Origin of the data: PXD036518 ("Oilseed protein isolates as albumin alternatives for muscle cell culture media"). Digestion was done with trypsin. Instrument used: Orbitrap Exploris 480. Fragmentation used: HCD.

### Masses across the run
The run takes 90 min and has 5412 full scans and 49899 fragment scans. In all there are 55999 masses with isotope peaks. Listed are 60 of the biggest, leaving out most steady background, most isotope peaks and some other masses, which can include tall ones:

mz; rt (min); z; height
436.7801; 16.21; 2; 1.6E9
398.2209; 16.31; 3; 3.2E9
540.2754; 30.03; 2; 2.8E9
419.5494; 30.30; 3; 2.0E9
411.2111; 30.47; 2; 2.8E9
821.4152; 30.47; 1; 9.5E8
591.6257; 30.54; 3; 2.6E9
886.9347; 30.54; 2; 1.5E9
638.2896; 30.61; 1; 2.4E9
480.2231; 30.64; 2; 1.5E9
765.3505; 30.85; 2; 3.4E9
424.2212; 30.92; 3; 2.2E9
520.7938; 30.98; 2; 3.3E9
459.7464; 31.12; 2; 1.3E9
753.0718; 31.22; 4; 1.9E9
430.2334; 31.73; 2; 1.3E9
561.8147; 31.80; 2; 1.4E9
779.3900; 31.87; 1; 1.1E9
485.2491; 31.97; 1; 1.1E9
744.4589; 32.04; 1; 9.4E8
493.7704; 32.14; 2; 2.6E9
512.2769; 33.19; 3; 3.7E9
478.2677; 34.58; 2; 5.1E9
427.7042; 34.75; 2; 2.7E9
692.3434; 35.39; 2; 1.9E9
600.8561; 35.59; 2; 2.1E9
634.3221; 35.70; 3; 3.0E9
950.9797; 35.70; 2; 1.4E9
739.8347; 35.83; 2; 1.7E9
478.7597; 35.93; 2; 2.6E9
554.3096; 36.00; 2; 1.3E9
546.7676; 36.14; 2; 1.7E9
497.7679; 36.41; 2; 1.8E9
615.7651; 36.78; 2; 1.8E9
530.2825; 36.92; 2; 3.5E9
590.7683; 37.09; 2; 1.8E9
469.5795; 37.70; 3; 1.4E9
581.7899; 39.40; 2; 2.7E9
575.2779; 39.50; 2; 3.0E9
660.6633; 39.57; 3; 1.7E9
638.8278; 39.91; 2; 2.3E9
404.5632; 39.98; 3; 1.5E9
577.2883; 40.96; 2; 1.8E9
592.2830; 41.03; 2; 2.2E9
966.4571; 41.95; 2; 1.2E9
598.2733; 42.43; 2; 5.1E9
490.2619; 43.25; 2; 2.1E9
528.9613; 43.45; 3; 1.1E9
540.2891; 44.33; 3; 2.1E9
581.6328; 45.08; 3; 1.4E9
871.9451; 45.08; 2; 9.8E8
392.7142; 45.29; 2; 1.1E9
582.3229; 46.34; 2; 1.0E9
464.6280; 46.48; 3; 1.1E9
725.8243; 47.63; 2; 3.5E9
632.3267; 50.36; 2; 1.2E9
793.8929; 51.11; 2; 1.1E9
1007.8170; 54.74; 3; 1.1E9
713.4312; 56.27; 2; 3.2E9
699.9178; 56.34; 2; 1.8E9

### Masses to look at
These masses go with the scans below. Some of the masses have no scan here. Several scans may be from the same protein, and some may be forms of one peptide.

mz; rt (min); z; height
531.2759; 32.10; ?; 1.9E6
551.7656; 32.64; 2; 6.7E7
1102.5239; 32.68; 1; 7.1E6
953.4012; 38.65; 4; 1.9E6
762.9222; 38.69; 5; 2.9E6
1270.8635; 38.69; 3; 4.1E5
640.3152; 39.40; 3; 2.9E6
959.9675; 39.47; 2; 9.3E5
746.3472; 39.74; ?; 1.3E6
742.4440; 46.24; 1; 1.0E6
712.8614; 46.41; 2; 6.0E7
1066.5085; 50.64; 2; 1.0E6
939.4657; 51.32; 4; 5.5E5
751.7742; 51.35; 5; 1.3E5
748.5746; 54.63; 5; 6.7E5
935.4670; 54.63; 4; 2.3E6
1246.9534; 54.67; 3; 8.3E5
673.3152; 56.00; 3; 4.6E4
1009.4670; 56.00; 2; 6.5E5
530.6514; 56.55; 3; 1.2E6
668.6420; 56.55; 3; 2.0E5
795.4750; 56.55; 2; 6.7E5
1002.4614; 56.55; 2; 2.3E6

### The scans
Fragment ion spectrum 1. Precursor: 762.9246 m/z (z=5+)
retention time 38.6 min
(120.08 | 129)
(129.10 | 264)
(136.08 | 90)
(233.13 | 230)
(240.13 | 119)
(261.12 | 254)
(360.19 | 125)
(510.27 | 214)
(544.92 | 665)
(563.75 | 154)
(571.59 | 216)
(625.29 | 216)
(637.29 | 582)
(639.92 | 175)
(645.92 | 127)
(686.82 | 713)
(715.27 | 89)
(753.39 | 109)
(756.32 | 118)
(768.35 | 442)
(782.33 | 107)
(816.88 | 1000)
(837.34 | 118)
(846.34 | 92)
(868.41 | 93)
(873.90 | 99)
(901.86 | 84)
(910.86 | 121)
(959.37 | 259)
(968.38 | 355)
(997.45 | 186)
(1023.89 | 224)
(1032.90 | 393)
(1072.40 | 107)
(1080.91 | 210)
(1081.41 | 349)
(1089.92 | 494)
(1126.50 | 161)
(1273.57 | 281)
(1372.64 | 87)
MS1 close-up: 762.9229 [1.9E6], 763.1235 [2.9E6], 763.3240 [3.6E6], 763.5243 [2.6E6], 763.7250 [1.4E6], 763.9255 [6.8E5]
Fragment ions:
- 120.08: F immonium
- 136.08: Y immonium
- 233.13: int PY-CO
- 240.13: b(2)-H2O
- 261.12: int PY
- 360.19: int PYV
- 510.27: y(4)
- 544.92: y(13)+++
- 563.75: y(9)++
- 625.29: y(5)
- 637.29: y(10)++
- 645.92: b(15)+++
- 686.82: y(11)++
- 753.39: y(6)
- 768.35: y(12)++
- 782.33: b(6)
- 816.88: y(13)++
- 837.34: b(13)-H2O++
- 846.34: b(13)++
- 868.41: y(7)
- 873.90: y(14)++
- 901.86: b(14)-H2O++
- 910.86: b(14)++
- 959.37: b(15)-H2O++
- 968.38: b(15)++
- 997.45: y(8)
- 1023.89: b(16)-H2O++
- 1032.90: b(16)++
- 1080.91: b(17)-H2O++
- 1081.41: b(17)-NH3++
- 1089.92: b(17)++
- 1126.50: y(9)
- 1273.57: y(10)
- 1372.64: y(11)
Candidate: EKEEEHQEQHEEEEDENPYVFEEDKDFSTR (strong, 90%)

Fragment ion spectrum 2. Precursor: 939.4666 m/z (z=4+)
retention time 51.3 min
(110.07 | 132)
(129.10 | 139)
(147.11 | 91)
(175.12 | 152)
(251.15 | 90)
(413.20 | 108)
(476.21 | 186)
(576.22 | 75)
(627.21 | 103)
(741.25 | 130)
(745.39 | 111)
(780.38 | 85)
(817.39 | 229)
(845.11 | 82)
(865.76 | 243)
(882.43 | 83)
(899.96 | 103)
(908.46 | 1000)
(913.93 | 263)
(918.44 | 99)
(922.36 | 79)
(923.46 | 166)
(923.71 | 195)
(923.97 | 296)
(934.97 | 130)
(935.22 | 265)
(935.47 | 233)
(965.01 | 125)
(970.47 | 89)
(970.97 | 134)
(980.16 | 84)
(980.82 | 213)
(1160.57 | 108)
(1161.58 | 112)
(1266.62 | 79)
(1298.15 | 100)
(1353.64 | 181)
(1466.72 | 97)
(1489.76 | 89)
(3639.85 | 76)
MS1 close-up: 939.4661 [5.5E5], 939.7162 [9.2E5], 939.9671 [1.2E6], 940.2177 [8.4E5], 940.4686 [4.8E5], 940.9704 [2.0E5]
Fragment ions:
- 110.07: H immonium
- 129.10: y(1)-H2O
- 147.11: y(1)
- 251.15: int IH
- 576.22: b(5)
- 745.39: y(12)++
- 817.39: b(7)
- 865.76: y(23)+++
- 899.96: y(16)-NH3++
- 908.46: y(16)++
- 913.93: b(16)++
- 918.44: b(8)
- 923.46: prec-CH4SO++++
- 923.71: prec-CH4SO++++ isotope
- 923.97: prec-CH4SO++++ 2nd isotope
- 934.97: prec-H2O++++
- 935.22: prec-NH3++++
- 935.47: prec-NH3++++ isotope
- 965.01: y(17)++
- 970.47: b(17)++
- 970.97: b(17)++ isotope
- 980.16: y(26)+++
- 1160.57: b(10)
- 1161.58: b(10) isotope
- 1298.15: y(23)++
- 1489.76: y(12)
Candidate: ESETEKITLEPGDM(+15.99)IHIPAGTPLYIVNRDENEK (strong, 90%)

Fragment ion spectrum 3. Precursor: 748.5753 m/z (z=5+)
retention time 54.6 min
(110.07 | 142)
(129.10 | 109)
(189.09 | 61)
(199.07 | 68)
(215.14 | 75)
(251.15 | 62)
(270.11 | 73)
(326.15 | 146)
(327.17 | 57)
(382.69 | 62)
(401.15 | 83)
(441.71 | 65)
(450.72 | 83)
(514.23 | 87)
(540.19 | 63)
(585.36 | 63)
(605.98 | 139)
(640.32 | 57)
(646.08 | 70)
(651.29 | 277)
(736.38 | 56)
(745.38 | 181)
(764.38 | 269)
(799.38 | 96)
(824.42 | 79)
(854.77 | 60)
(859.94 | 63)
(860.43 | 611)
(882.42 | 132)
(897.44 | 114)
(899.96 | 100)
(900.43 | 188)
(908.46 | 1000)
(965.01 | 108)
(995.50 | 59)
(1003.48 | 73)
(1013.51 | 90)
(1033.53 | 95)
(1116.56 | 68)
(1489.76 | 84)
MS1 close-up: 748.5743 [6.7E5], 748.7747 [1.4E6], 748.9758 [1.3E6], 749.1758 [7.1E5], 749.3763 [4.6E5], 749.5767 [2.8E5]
Compared with scan 2, the neutral mass is about 16.00 Da lighter. Shared peaks include scan 2's y(12), y(12)++, y(16)++ and y(17)++. Moved by the same mass, divided by the ion's charge: scan 2's y(23)+++ to 860.43.
Fragment ions:
- 110.07: H immonium
- 129.10: y(1)-H2O
- 189.09: a(2)
- 199.07: b(2)-H2O
- 215.14: int IT
- 251.15: int IH
- 270.11: int PGD
- 327.17: int PAGT
- 401.15: int PGDM
- 450.72: b(8)-H2O++
- 514.23: int PGDMI
- 605.98: y(16)+++
- 640.32: y(10)++
- 651.29: int PGDMIH
- 736.38: y(12)-H2O++
- 745.38: y(12)++
- 799.38: b(7)-H2O
- 824.42: y(14)++
- 859.94: y(15)++
- 860.43: y(23)+++
- 899.96: y(16)-NH3++
- 900.43: b(8)-H2O
- 908.46: y(16)++
- 965.01: y(17)++
- 1003.48: y(8)
- 1013.51: b(9)-H2O
- 1033.53: y(18)++
- 1116.56: y(9)
- 1489.76: y(12)
Candidate: ESETEKITLEPGDMIHIPAGTPLYIVNRDENEK (strong, 90%)

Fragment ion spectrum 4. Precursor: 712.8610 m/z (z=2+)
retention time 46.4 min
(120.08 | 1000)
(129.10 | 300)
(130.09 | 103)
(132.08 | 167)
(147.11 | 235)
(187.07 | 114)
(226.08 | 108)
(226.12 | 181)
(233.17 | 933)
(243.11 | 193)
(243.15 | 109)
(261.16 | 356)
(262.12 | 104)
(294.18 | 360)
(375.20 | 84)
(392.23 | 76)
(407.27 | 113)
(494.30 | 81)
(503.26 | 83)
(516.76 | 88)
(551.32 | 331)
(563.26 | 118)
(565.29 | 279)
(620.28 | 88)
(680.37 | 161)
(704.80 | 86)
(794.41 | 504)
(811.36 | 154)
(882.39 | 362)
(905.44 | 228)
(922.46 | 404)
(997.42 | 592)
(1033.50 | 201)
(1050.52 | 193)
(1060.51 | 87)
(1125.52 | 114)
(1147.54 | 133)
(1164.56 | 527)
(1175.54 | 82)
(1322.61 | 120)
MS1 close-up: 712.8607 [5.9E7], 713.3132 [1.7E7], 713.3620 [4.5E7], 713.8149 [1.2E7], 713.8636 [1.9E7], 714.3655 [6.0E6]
Fragment ions:
- 120.08: F immonium
- 129.10: y(1)-H2O
- 130.09: y(1)-NH3
- 147.11: y(1)
- 187.07: int EG
- 233.17: a(2)
- 243.11: int NQ
- 261.16: b(2)
- 262.12: int FN
- 294.18: y(2)
- 375.20: b(3)
- 407.27: y(3)
- 494.30: y(4)
- 503.26: b(4)
- 516.76: y(9)-H2O++
- 551.32: y(5)
- 794.41: y(7)
- 905.44: y(8)-NH3
- 922.46: y(8)
- 1033.50: y(9)-NH3
- 1050.52: y(9)
- 1147.54: y(10)-NH3
- 1164.56: y(10)
Candidate: LFNQQNEGSIFK (very strong, 99%)

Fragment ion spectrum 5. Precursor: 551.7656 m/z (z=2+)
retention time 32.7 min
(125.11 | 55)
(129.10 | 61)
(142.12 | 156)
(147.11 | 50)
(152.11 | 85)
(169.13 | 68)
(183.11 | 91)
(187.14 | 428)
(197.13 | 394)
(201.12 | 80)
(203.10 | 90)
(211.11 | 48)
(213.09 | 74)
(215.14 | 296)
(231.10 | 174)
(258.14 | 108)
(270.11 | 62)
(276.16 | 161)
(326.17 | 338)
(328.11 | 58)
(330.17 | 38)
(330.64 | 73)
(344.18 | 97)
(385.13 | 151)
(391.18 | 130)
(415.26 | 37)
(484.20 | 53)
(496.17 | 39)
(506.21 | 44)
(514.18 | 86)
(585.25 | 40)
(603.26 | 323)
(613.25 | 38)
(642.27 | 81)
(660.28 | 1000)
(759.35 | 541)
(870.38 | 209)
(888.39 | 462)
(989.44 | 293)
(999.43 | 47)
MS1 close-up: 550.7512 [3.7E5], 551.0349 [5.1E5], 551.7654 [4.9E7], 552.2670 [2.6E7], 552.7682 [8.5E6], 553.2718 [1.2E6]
Fragment ions:
- 129.10: y(1)-H2O
- 147.11: y(1)
- 187.14: a(2)
- 197.13: b(2)-H2O
- 203.10: int TE-CO
- 213.09: int PD
- 215.14: b(2)
- 231.10: int TE
- 258.14: y(2)-H2O
- 270.11: int GPD
- 276.16: y(2)
- 326.17: b(3)-H2O
- 328.11: int PDD
- 330.17: int TEV
- 330.64: y(6)++
- 344.18: b(3)
- 385.13: int GPDD
- 391.18: y(3)
- 506.21: y(4)
- 585.25: y(5)-H2O
- 603.26: y(5)
- 642.27: y(6)-H2O
- 660.28: y(6)
- 759.35: y(7)
- 870.38: y(8)-H2O
- 888.39: y(8)
- 989.44: y(9)
Candidate: LTEVGPDDEK (very strong, 99%)

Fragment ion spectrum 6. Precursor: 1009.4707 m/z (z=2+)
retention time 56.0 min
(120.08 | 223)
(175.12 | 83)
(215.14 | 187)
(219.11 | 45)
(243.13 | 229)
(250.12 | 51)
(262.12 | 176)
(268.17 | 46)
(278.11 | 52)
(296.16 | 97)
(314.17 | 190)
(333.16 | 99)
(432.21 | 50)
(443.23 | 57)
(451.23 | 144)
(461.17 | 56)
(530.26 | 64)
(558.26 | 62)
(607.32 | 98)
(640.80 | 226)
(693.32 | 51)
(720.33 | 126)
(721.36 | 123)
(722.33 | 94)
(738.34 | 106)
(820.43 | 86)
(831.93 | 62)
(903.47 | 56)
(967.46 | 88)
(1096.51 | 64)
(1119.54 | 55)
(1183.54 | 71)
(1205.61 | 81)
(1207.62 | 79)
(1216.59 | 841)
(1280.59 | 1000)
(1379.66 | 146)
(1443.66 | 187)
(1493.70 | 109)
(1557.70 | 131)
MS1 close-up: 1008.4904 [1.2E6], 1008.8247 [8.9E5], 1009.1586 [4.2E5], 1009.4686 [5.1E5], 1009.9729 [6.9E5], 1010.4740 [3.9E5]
Fragment ions:
- 120.08: F immonium
- 175.12: y(1)
- 215.14: a(2)
- 219.11: int AF
- 243.13: b(2)
- 250.12: int NY-CO
- 262.12: int FN
- 278.11: int NY
- 296.16: b(3)-H2O
- 314.17: b(3)
- 333.16: int AFN
- 443.23: b(4)-H2O
- 451.23: y(3)
- 461.17: int PSEM(+15.99)
- 558.26: b(5)-NH3
- 607.32: y(5)
- 640.80: y(11)++
- 720.33: b(6)-H2O
- 721.36: y(6)
- 722.33: y(12)++
- 738.34: b(6)
- 820.43: y(7)
- 903.47: y(8)-CH4SO
- 967.46: y(8)
- 1096.51: y(9)
- 1119.54: y(10)-CH4SO
- 1183.54: y(10)
- 1216.59: y(11)-CH4SO
- 1280.59: y(11)
- 1379.66: y(12)-CH4SO
- 1443.66: y(12)
- 1493.70: y(13)-CH4SO
- 1557.70: y(13)
Candidate: ELAFNYPSEM(+15.99)VNGVFER (very strong, 99%)

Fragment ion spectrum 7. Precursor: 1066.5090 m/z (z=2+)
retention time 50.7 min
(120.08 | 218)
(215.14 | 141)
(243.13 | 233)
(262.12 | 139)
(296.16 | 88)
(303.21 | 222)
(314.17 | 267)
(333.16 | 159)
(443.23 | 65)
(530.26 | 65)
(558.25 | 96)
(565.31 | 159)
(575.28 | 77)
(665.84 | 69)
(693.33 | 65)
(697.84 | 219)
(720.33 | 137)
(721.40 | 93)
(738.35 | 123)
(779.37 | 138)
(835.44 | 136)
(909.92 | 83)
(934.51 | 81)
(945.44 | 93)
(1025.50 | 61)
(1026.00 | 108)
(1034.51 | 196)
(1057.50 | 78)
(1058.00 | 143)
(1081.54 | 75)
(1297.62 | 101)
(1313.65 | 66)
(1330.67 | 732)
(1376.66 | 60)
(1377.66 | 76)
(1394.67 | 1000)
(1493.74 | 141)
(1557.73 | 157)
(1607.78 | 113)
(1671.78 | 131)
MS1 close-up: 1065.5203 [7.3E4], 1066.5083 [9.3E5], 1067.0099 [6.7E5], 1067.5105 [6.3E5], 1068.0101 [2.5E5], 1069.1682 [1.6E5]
Fragment ions:
- 120.08: F immonium
- 215.14: a(2)
- 243.13: b(2)
- 262.12: int FN
- 296.16: b(3)-H2O
- 303.21: y(2)
- 314.17: b(3)
- 333.16: int AFN
- 443.23: b(4)-H2O
- 558.25: b(5)-NH3
- 565.31: y(4)
- 575.28: b(5)
- 665.84: y(12)-CH4SO++
- 697.84: y(12)++
- 720.33: b(6)-H2O
- 721.40: y(6)
- 738.35: b(6)
- 779.37: y(13)++
- 835.44: y(7)
- 909.92: y(15)++
- 934.51: y(8)
- 945.44: y(16)++
- 1034.51: prec-CH4SO++
- 1057.50: prec-H2O++
- 1058.00: prec-NH3++
- 1081.54: y(9)
- 1297.62: y(11)
- 1330.67: y(12)-CH4SO
- 1376.66: y(12)-H2O
- 1377.66: y(12)-NH3
- 1394.67: y(12)
- 1493.74: y(13)-CH4SO
- 1557.73: y(13)
- 1607.78: y(14)-CH4SO
- 1671.78: y(14)
Candidate: ELAFNYPSEM(+15.99)VNGVFDRK (very strong, 99%)

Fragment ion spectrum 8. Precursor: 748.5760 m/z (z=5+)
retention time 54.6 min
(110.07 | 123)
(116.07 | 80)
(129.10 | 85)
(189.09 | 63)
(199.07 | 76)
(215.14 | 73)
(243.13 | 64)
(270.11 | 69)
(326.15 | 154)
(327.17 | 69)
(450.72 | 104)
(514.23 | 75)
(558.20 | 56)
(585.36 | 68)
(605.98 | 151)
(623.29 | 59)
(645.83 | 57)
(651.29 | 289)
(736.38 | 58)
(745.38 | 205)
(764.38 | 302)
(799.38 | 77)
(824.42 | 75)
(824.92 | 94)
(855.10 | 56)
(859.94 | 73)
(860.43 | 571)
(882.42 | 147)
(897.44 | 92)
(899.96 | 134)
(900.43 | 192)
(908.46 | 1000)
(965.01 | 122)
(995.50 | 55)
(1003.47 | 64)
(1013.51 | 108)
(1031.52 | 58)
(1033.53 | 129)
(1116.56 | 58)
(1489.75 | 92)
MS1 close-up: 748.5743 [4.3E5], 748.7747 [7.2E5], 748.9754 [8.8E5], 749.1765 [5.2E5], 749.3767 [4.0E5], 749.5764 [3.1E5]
Same precursor as scan 3 and at about the same time. Recurring here: that scan's y(12)++, y(14)++, y(15)++, y(16)++, y(16)+++, y(17)++, y(18)++ and y(23)+++.
Fragment ions:
- 110.07: H immonium
- 129.10: y(1)-H2O
- 189.09: a(2)
- 199.07: b(2)-H2O
- 215.14: int IT
- 243.13: int LE
- 270.11: int PGD
- 450.72: b(8)-H2O++
- 514.23: int PGDMI
- 558.20: b(5)-H2O
- 605.98: y(16)+++
- 651.29: int PGDMIH
- 736.38: y(12)-H2O++
- 745.38: y(12)++
- 799.38: b(7)-H2O
- 824.42: y(14)++
- 824.92: y(14)++ isotope
- 859.94: y(15)++
- 860.43: y(23)+++
- 899.96: y(16)-NH3++
- 900.43: b(8)-H2O
- 908.46: y(16)++
- 965.01: y(17)++
- 1003.47: y(8)
- 1013.51: b(9)-H2O
- 1031.52: b(9)
- 1033.53: y(18)++
- 1116.56: y(9)
- 1489.75: y(12)
Candidate: ESETEKITLEPGDMIHIPAGTPLYIVNRDENEK (strong, 90%)

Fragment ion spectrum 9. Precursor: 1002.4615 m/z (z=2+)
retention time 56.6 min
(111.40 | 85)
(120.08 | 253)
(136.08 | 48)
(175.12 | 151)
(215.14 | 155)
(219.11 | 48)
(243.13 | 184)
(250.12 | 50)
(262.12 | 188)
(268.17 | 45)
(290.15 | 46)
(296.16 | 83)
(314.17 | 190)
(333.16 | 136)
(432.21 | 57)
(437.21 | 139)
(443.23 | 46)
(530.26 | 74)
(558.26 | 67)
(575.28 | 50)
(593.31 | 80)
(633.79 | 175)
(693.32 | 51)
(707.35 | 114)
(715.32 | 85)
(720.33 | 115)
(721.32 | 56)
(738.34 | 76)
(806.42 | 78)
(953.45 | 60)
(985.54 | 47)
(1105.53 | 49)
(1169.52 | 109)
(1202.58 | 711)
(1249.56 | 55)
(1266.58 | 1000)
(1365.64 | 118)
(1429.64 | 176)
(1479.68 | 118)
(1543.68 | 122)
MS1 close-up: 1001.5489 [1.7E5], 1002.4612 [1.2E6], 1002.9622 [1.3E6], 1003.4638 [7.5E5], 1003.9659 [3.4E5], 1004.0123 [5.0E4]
Against scan 7, this peptide measures about 128.09 Da lighter. Shared peaks include scan 7's b(2), b(3), b(5) and b(6). Shifted by that mass: scan 7's y(2) to 175.12 (y(1) here), y(4) to 437.21 (y(3) here), y(6) to 593.31 (y(5) here), y(7) to 707.35 (y(6) here), y(8) to 806.42 (y(7) here).
Fragment ions:
- 120.08: F immonium
- 136.08: Y immonium
- 175.12: y(1)
- 215.14: a(2)
- 219.11: int AF
- 243.13: b(2)
- 262.12: int FN
- 290.15: y(2)
- 296.16: b(3)-H2O
- 314.17: b(3)
- 333.16: int AFN
- 437.21: y(3)
- 443.23: b(4)-H2O
- 558.26: b(5)-NH3
- 575.28: b(5)
- 593.31: y(5)
- 633.79: y(11)++
- 707.35: y(6)
- 715.32: y(12)++
- 720.33: b(6)-H2O
- 721.32: b(6)-NH3
- 738.34: b(6)
- 806.42: y(7)
- 953.45: y(8)
- 1105.53: y(10)-CH4SO
- 1169.52: y(10)
- 1202.58: y(11)-CH4SO
- 1266.58: y(11)
- 1365.64: y(12)-CH4SO
- 1429.64: y(12)
- 1479.68: y(13)-CH4SO
- 1543.68: y(13)
Candidate: ELAFNYPSEM(+15.99)VNGVFDR (very strong, 99%)

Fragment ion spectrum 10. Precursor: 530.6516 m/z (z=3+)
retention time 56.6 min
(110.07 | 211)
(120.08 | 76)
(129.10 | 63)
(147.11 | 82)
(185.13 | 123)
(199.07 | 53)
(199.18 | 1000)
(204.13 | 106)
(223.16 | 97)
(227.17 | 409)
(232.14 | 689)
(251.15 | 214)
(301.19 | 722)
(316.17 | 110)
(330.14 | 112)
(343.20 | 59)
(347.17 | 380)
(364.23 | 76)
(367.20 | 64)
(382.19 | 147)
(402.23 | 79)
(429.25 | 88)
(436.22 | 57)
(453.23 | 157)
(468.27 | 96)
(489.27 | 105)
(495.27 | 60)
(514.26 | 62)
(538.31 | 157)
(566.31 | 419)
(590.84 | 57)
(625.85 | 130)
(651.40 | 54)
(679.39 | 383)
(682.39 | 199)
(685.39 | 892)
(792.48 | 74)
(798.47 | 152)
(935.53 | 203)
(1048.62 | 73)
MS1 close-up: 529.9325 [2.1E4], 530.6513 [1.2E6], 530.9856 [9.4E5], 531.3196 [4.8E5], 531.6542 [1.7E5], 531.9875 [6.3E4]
Fragment ions:
- 110.07: H immonium
- 129.10: y(1)-H2O
- 147.11: y(1)
- 185.13: int LA
- 199.18: a(2)
- 204.13: y(2)
- 223.16: int LH-CO
- 227.17: b(2)
- 251.15: int LH
- 301.19: y(3)
- 316.17: int LAM
- 343.20: y(7)++
- 364.23: int LHI
- 382.19: int MLH
- 402.23: y(4)
- 429.25: int LLAM
- 453.23: int AMLH
- 468.27: y(9)++
- 489.27: y(5)
- 495.27: int MLHI
- 625.85: y(12)++
- 682.39: y(13)++
- 685.39: y(7)
- 792.48: b(7)
- 798.47: y(8)
- 935.53: y(9)
- 1048.62: y(10)
Candidate: LLLAMLHIPVSTPGK (very strong, 99%)

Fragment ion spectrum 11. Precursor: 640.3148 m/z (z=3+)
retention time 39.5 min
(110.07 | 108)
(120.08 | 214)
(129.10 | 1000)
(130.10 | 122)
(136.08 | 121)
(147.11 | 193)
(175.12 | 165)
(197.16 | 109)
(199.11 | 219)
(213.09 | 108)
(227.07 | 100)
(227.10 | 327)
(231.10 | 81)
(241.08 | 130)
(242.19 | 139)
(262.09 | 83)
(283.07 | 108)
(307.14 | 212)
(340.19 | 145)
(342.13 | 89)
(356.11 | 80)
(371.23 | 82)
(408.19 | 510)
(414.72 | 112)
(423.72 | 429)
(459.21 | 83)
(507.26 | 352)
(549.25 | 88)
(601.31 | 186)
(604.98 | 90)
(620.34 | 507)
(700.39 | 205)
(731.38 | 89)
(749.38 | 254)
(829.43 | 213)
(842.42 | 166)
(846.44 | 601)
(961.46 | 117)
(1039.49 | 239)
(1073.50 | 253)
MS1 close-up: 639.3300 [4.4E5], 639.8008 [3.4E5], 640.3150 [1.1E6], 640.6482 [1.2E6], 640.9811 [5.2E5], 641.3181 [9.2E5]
Fragment ions:
- 129.10: y(1)-H2O
- 147.11: y(1)
- 199.11: int PE-CO
- 213.09: int DP
- 227.10: int PE
- 231.10: int ET
- 242.19: b(2)
- 262.09: int TC(+57.02)
- 307.14: y(2)
- 340.19: int PEL
- 342.13: int EDP
- 371.23: b(3)
- 408.19: y(3)
- 414.72: y(7)-H2O++
- 423.72: y(7)++
- 459.21: int ETEV
- 507.26: y(4)
- 601.31: b(5)
- 620.34: y(5)
- 700.39: b(6)
- 731.38: y(6)-H2O
- 749.38: y(6)
- 829.43: b(7)
- 846.44: y(7)
- 961.46: y(8)
- 1073.50: b(9)
Candidate: LKETEVEEDPELVTC(+57.02)K (very strong, 99%)

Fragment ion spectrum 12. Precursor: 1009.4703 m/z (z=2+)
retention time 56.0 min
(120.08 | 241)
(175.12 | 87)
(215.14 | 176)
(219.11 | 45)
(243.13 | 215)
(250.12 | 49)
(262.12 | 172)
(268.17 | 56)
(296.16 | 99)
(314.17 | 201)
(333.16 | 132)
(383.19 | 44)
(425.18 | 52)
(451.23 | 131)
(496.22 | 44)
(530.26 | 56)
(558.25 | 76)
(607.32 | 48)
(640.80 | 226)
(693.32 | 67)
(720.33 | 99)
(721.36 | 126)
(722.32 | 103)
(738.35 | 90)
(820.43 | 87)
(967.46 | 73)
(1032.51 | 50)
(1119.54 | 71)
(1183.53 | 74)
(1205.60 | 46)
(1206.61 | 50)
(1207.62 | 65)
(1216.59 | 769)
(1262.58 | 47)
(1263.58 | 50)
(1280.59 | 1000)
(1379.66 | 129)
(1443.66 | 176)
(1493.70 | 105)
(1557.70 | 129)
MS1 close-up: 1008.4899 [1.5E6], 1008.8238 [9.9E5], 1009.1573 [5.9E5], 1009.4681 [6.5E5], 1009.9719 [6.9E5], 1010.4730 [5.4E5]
The same precursor as scan 6 and at about the same time. The peaks in common include scan 6's y(7), y(8), y(10), y(11), y(11)++, y(12), y(12)++ and y(13).
Fragment ions:
- 120.08: F immonium
- 175.12: y(1)
- 215.14: a(2)
- 219.11: int AF
- 243.13: b(2)
- 262.12: int FN
- 296.16: b(3)-H2O
- 314.17: b(3)
- 333.16: int AFN
- 425.18: int FNY
- 451.23: y(3)
- 496.22: int AFNY
- 558.25: b(5)-NH3
- 607.32: y(5)
- 640.80: y(11)++
- 720.33: b(6)-H2O
- 721.36: y(6)
- 722.32: y(12)++
- 738.35: b(6)
- 820.43: y(7)
- 967.46: y(8)
- 1032.51: y(9)-CH4SO
- 1119.54: y(10)-CH4SO
- 1183.53: y(10)
- 1216.59: y(11)-CH4SO
- 1262.58: y(11)-H2O
- 1263.58: y(11)-H2O isotope
- 1280.59: y(11)
- 1379.66: y(12)-CH4SO
- 1443.66: y(12)
- 1493.70: y(13)-CH4SO
- 1557.70: y(13)
Candidate: ELAFNYPSEM(+15.99)VNGVFER (very strong, 99%)

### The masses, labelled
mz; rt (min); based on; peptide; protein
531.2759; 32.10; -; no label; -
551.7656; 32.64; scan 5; LTEVGPDDEK; a variant or close relative of SBP
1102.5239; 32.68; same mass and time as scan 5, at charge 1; LTEVGPDDEK; a variant or close relative of SBP
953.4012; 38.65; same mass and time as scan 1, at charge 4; EKEEEHQEQHEEEEDENPYVFEEDKDFSTR; a variant or close relative of SBP
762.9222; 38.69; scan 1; EKEEEHQEQHEEEEDENPYVFEEDKDFSTR; a variant or close relative of SBP
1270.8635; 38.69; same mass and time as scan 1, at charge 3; EKEEEHQEQHEEEEDENPYVFEEDKDFSTR; a variant or close relative of SBP
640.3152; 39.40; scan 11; LKETEVEEDPELVTC(+57.02)K; a variant or close relative of SBP
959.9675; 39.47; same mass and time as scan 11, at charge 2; LKETEVEEDPELVTC(+57.02)K; a variant or close relative of SBP
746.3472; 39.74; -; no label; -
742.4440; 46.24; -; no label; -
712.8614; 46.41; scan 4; LFNQQNEGSIFK; a variant or close relative of SBP
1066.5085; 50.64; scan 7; ELAFNYPSEM(+15.99)VNGVFDRK; a variant or close relative of SBP
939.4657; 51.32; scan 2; ESETEKITLEPGDM(+15.99)IHIPAGTPLYIVNRDENEK; a variant or close relative of SBP
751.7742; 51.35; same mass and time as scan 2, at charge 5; ESETEKITLEPGDM(+15.99)IHIPAGTPLYIVNRDENEK; a variant or close relative of SBP
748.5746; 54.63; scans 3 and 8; ESETEKITLEPGDMIHIPAGTPLYIVNRDENEK; a variant or close relative of SBP
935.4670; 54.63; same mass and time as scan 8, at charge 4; ESETEKITLEPGDMIHIPAGTPLYIVNRDENEK; a variant or close relative of SBP
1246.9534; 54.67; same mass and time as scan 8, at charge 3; ESETEKITLEPGDMIHIPAGTPLYIVNRDENEK; a variant or close relative of SBP
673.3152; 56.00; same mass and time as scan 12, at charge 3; ELAFNYPSEM(+15.99)VNGVFER; a variant or close relative of SBP
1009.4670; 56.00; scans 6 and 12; ELAFNYPSEM(+15.99)VNGVFER; a variant or close relative of SBP
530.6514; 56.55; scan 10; LLLAMLHIPVSTPGK; a variant or close relative of SBP
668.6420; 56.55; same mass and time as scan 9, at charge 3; ELAFNYPSEM(+15.99)VNGVFDR; a variant or close relative of SBP
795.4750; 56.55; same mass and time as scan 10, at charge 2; LLLAMLHIPVSTPGK; a variant or close relative of SBP
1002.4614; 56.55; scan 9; ELAFNYPSEM(+15.99)VNGVFDR; a variant or close relative of SBP

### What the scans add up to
- Scans 1, 2, 3, 4, 5, 6, 7, 8, 9, 10, 11 and 12: 9 peptides of Sucrose-binding protein (SBP, Q04672) or of its close relatives.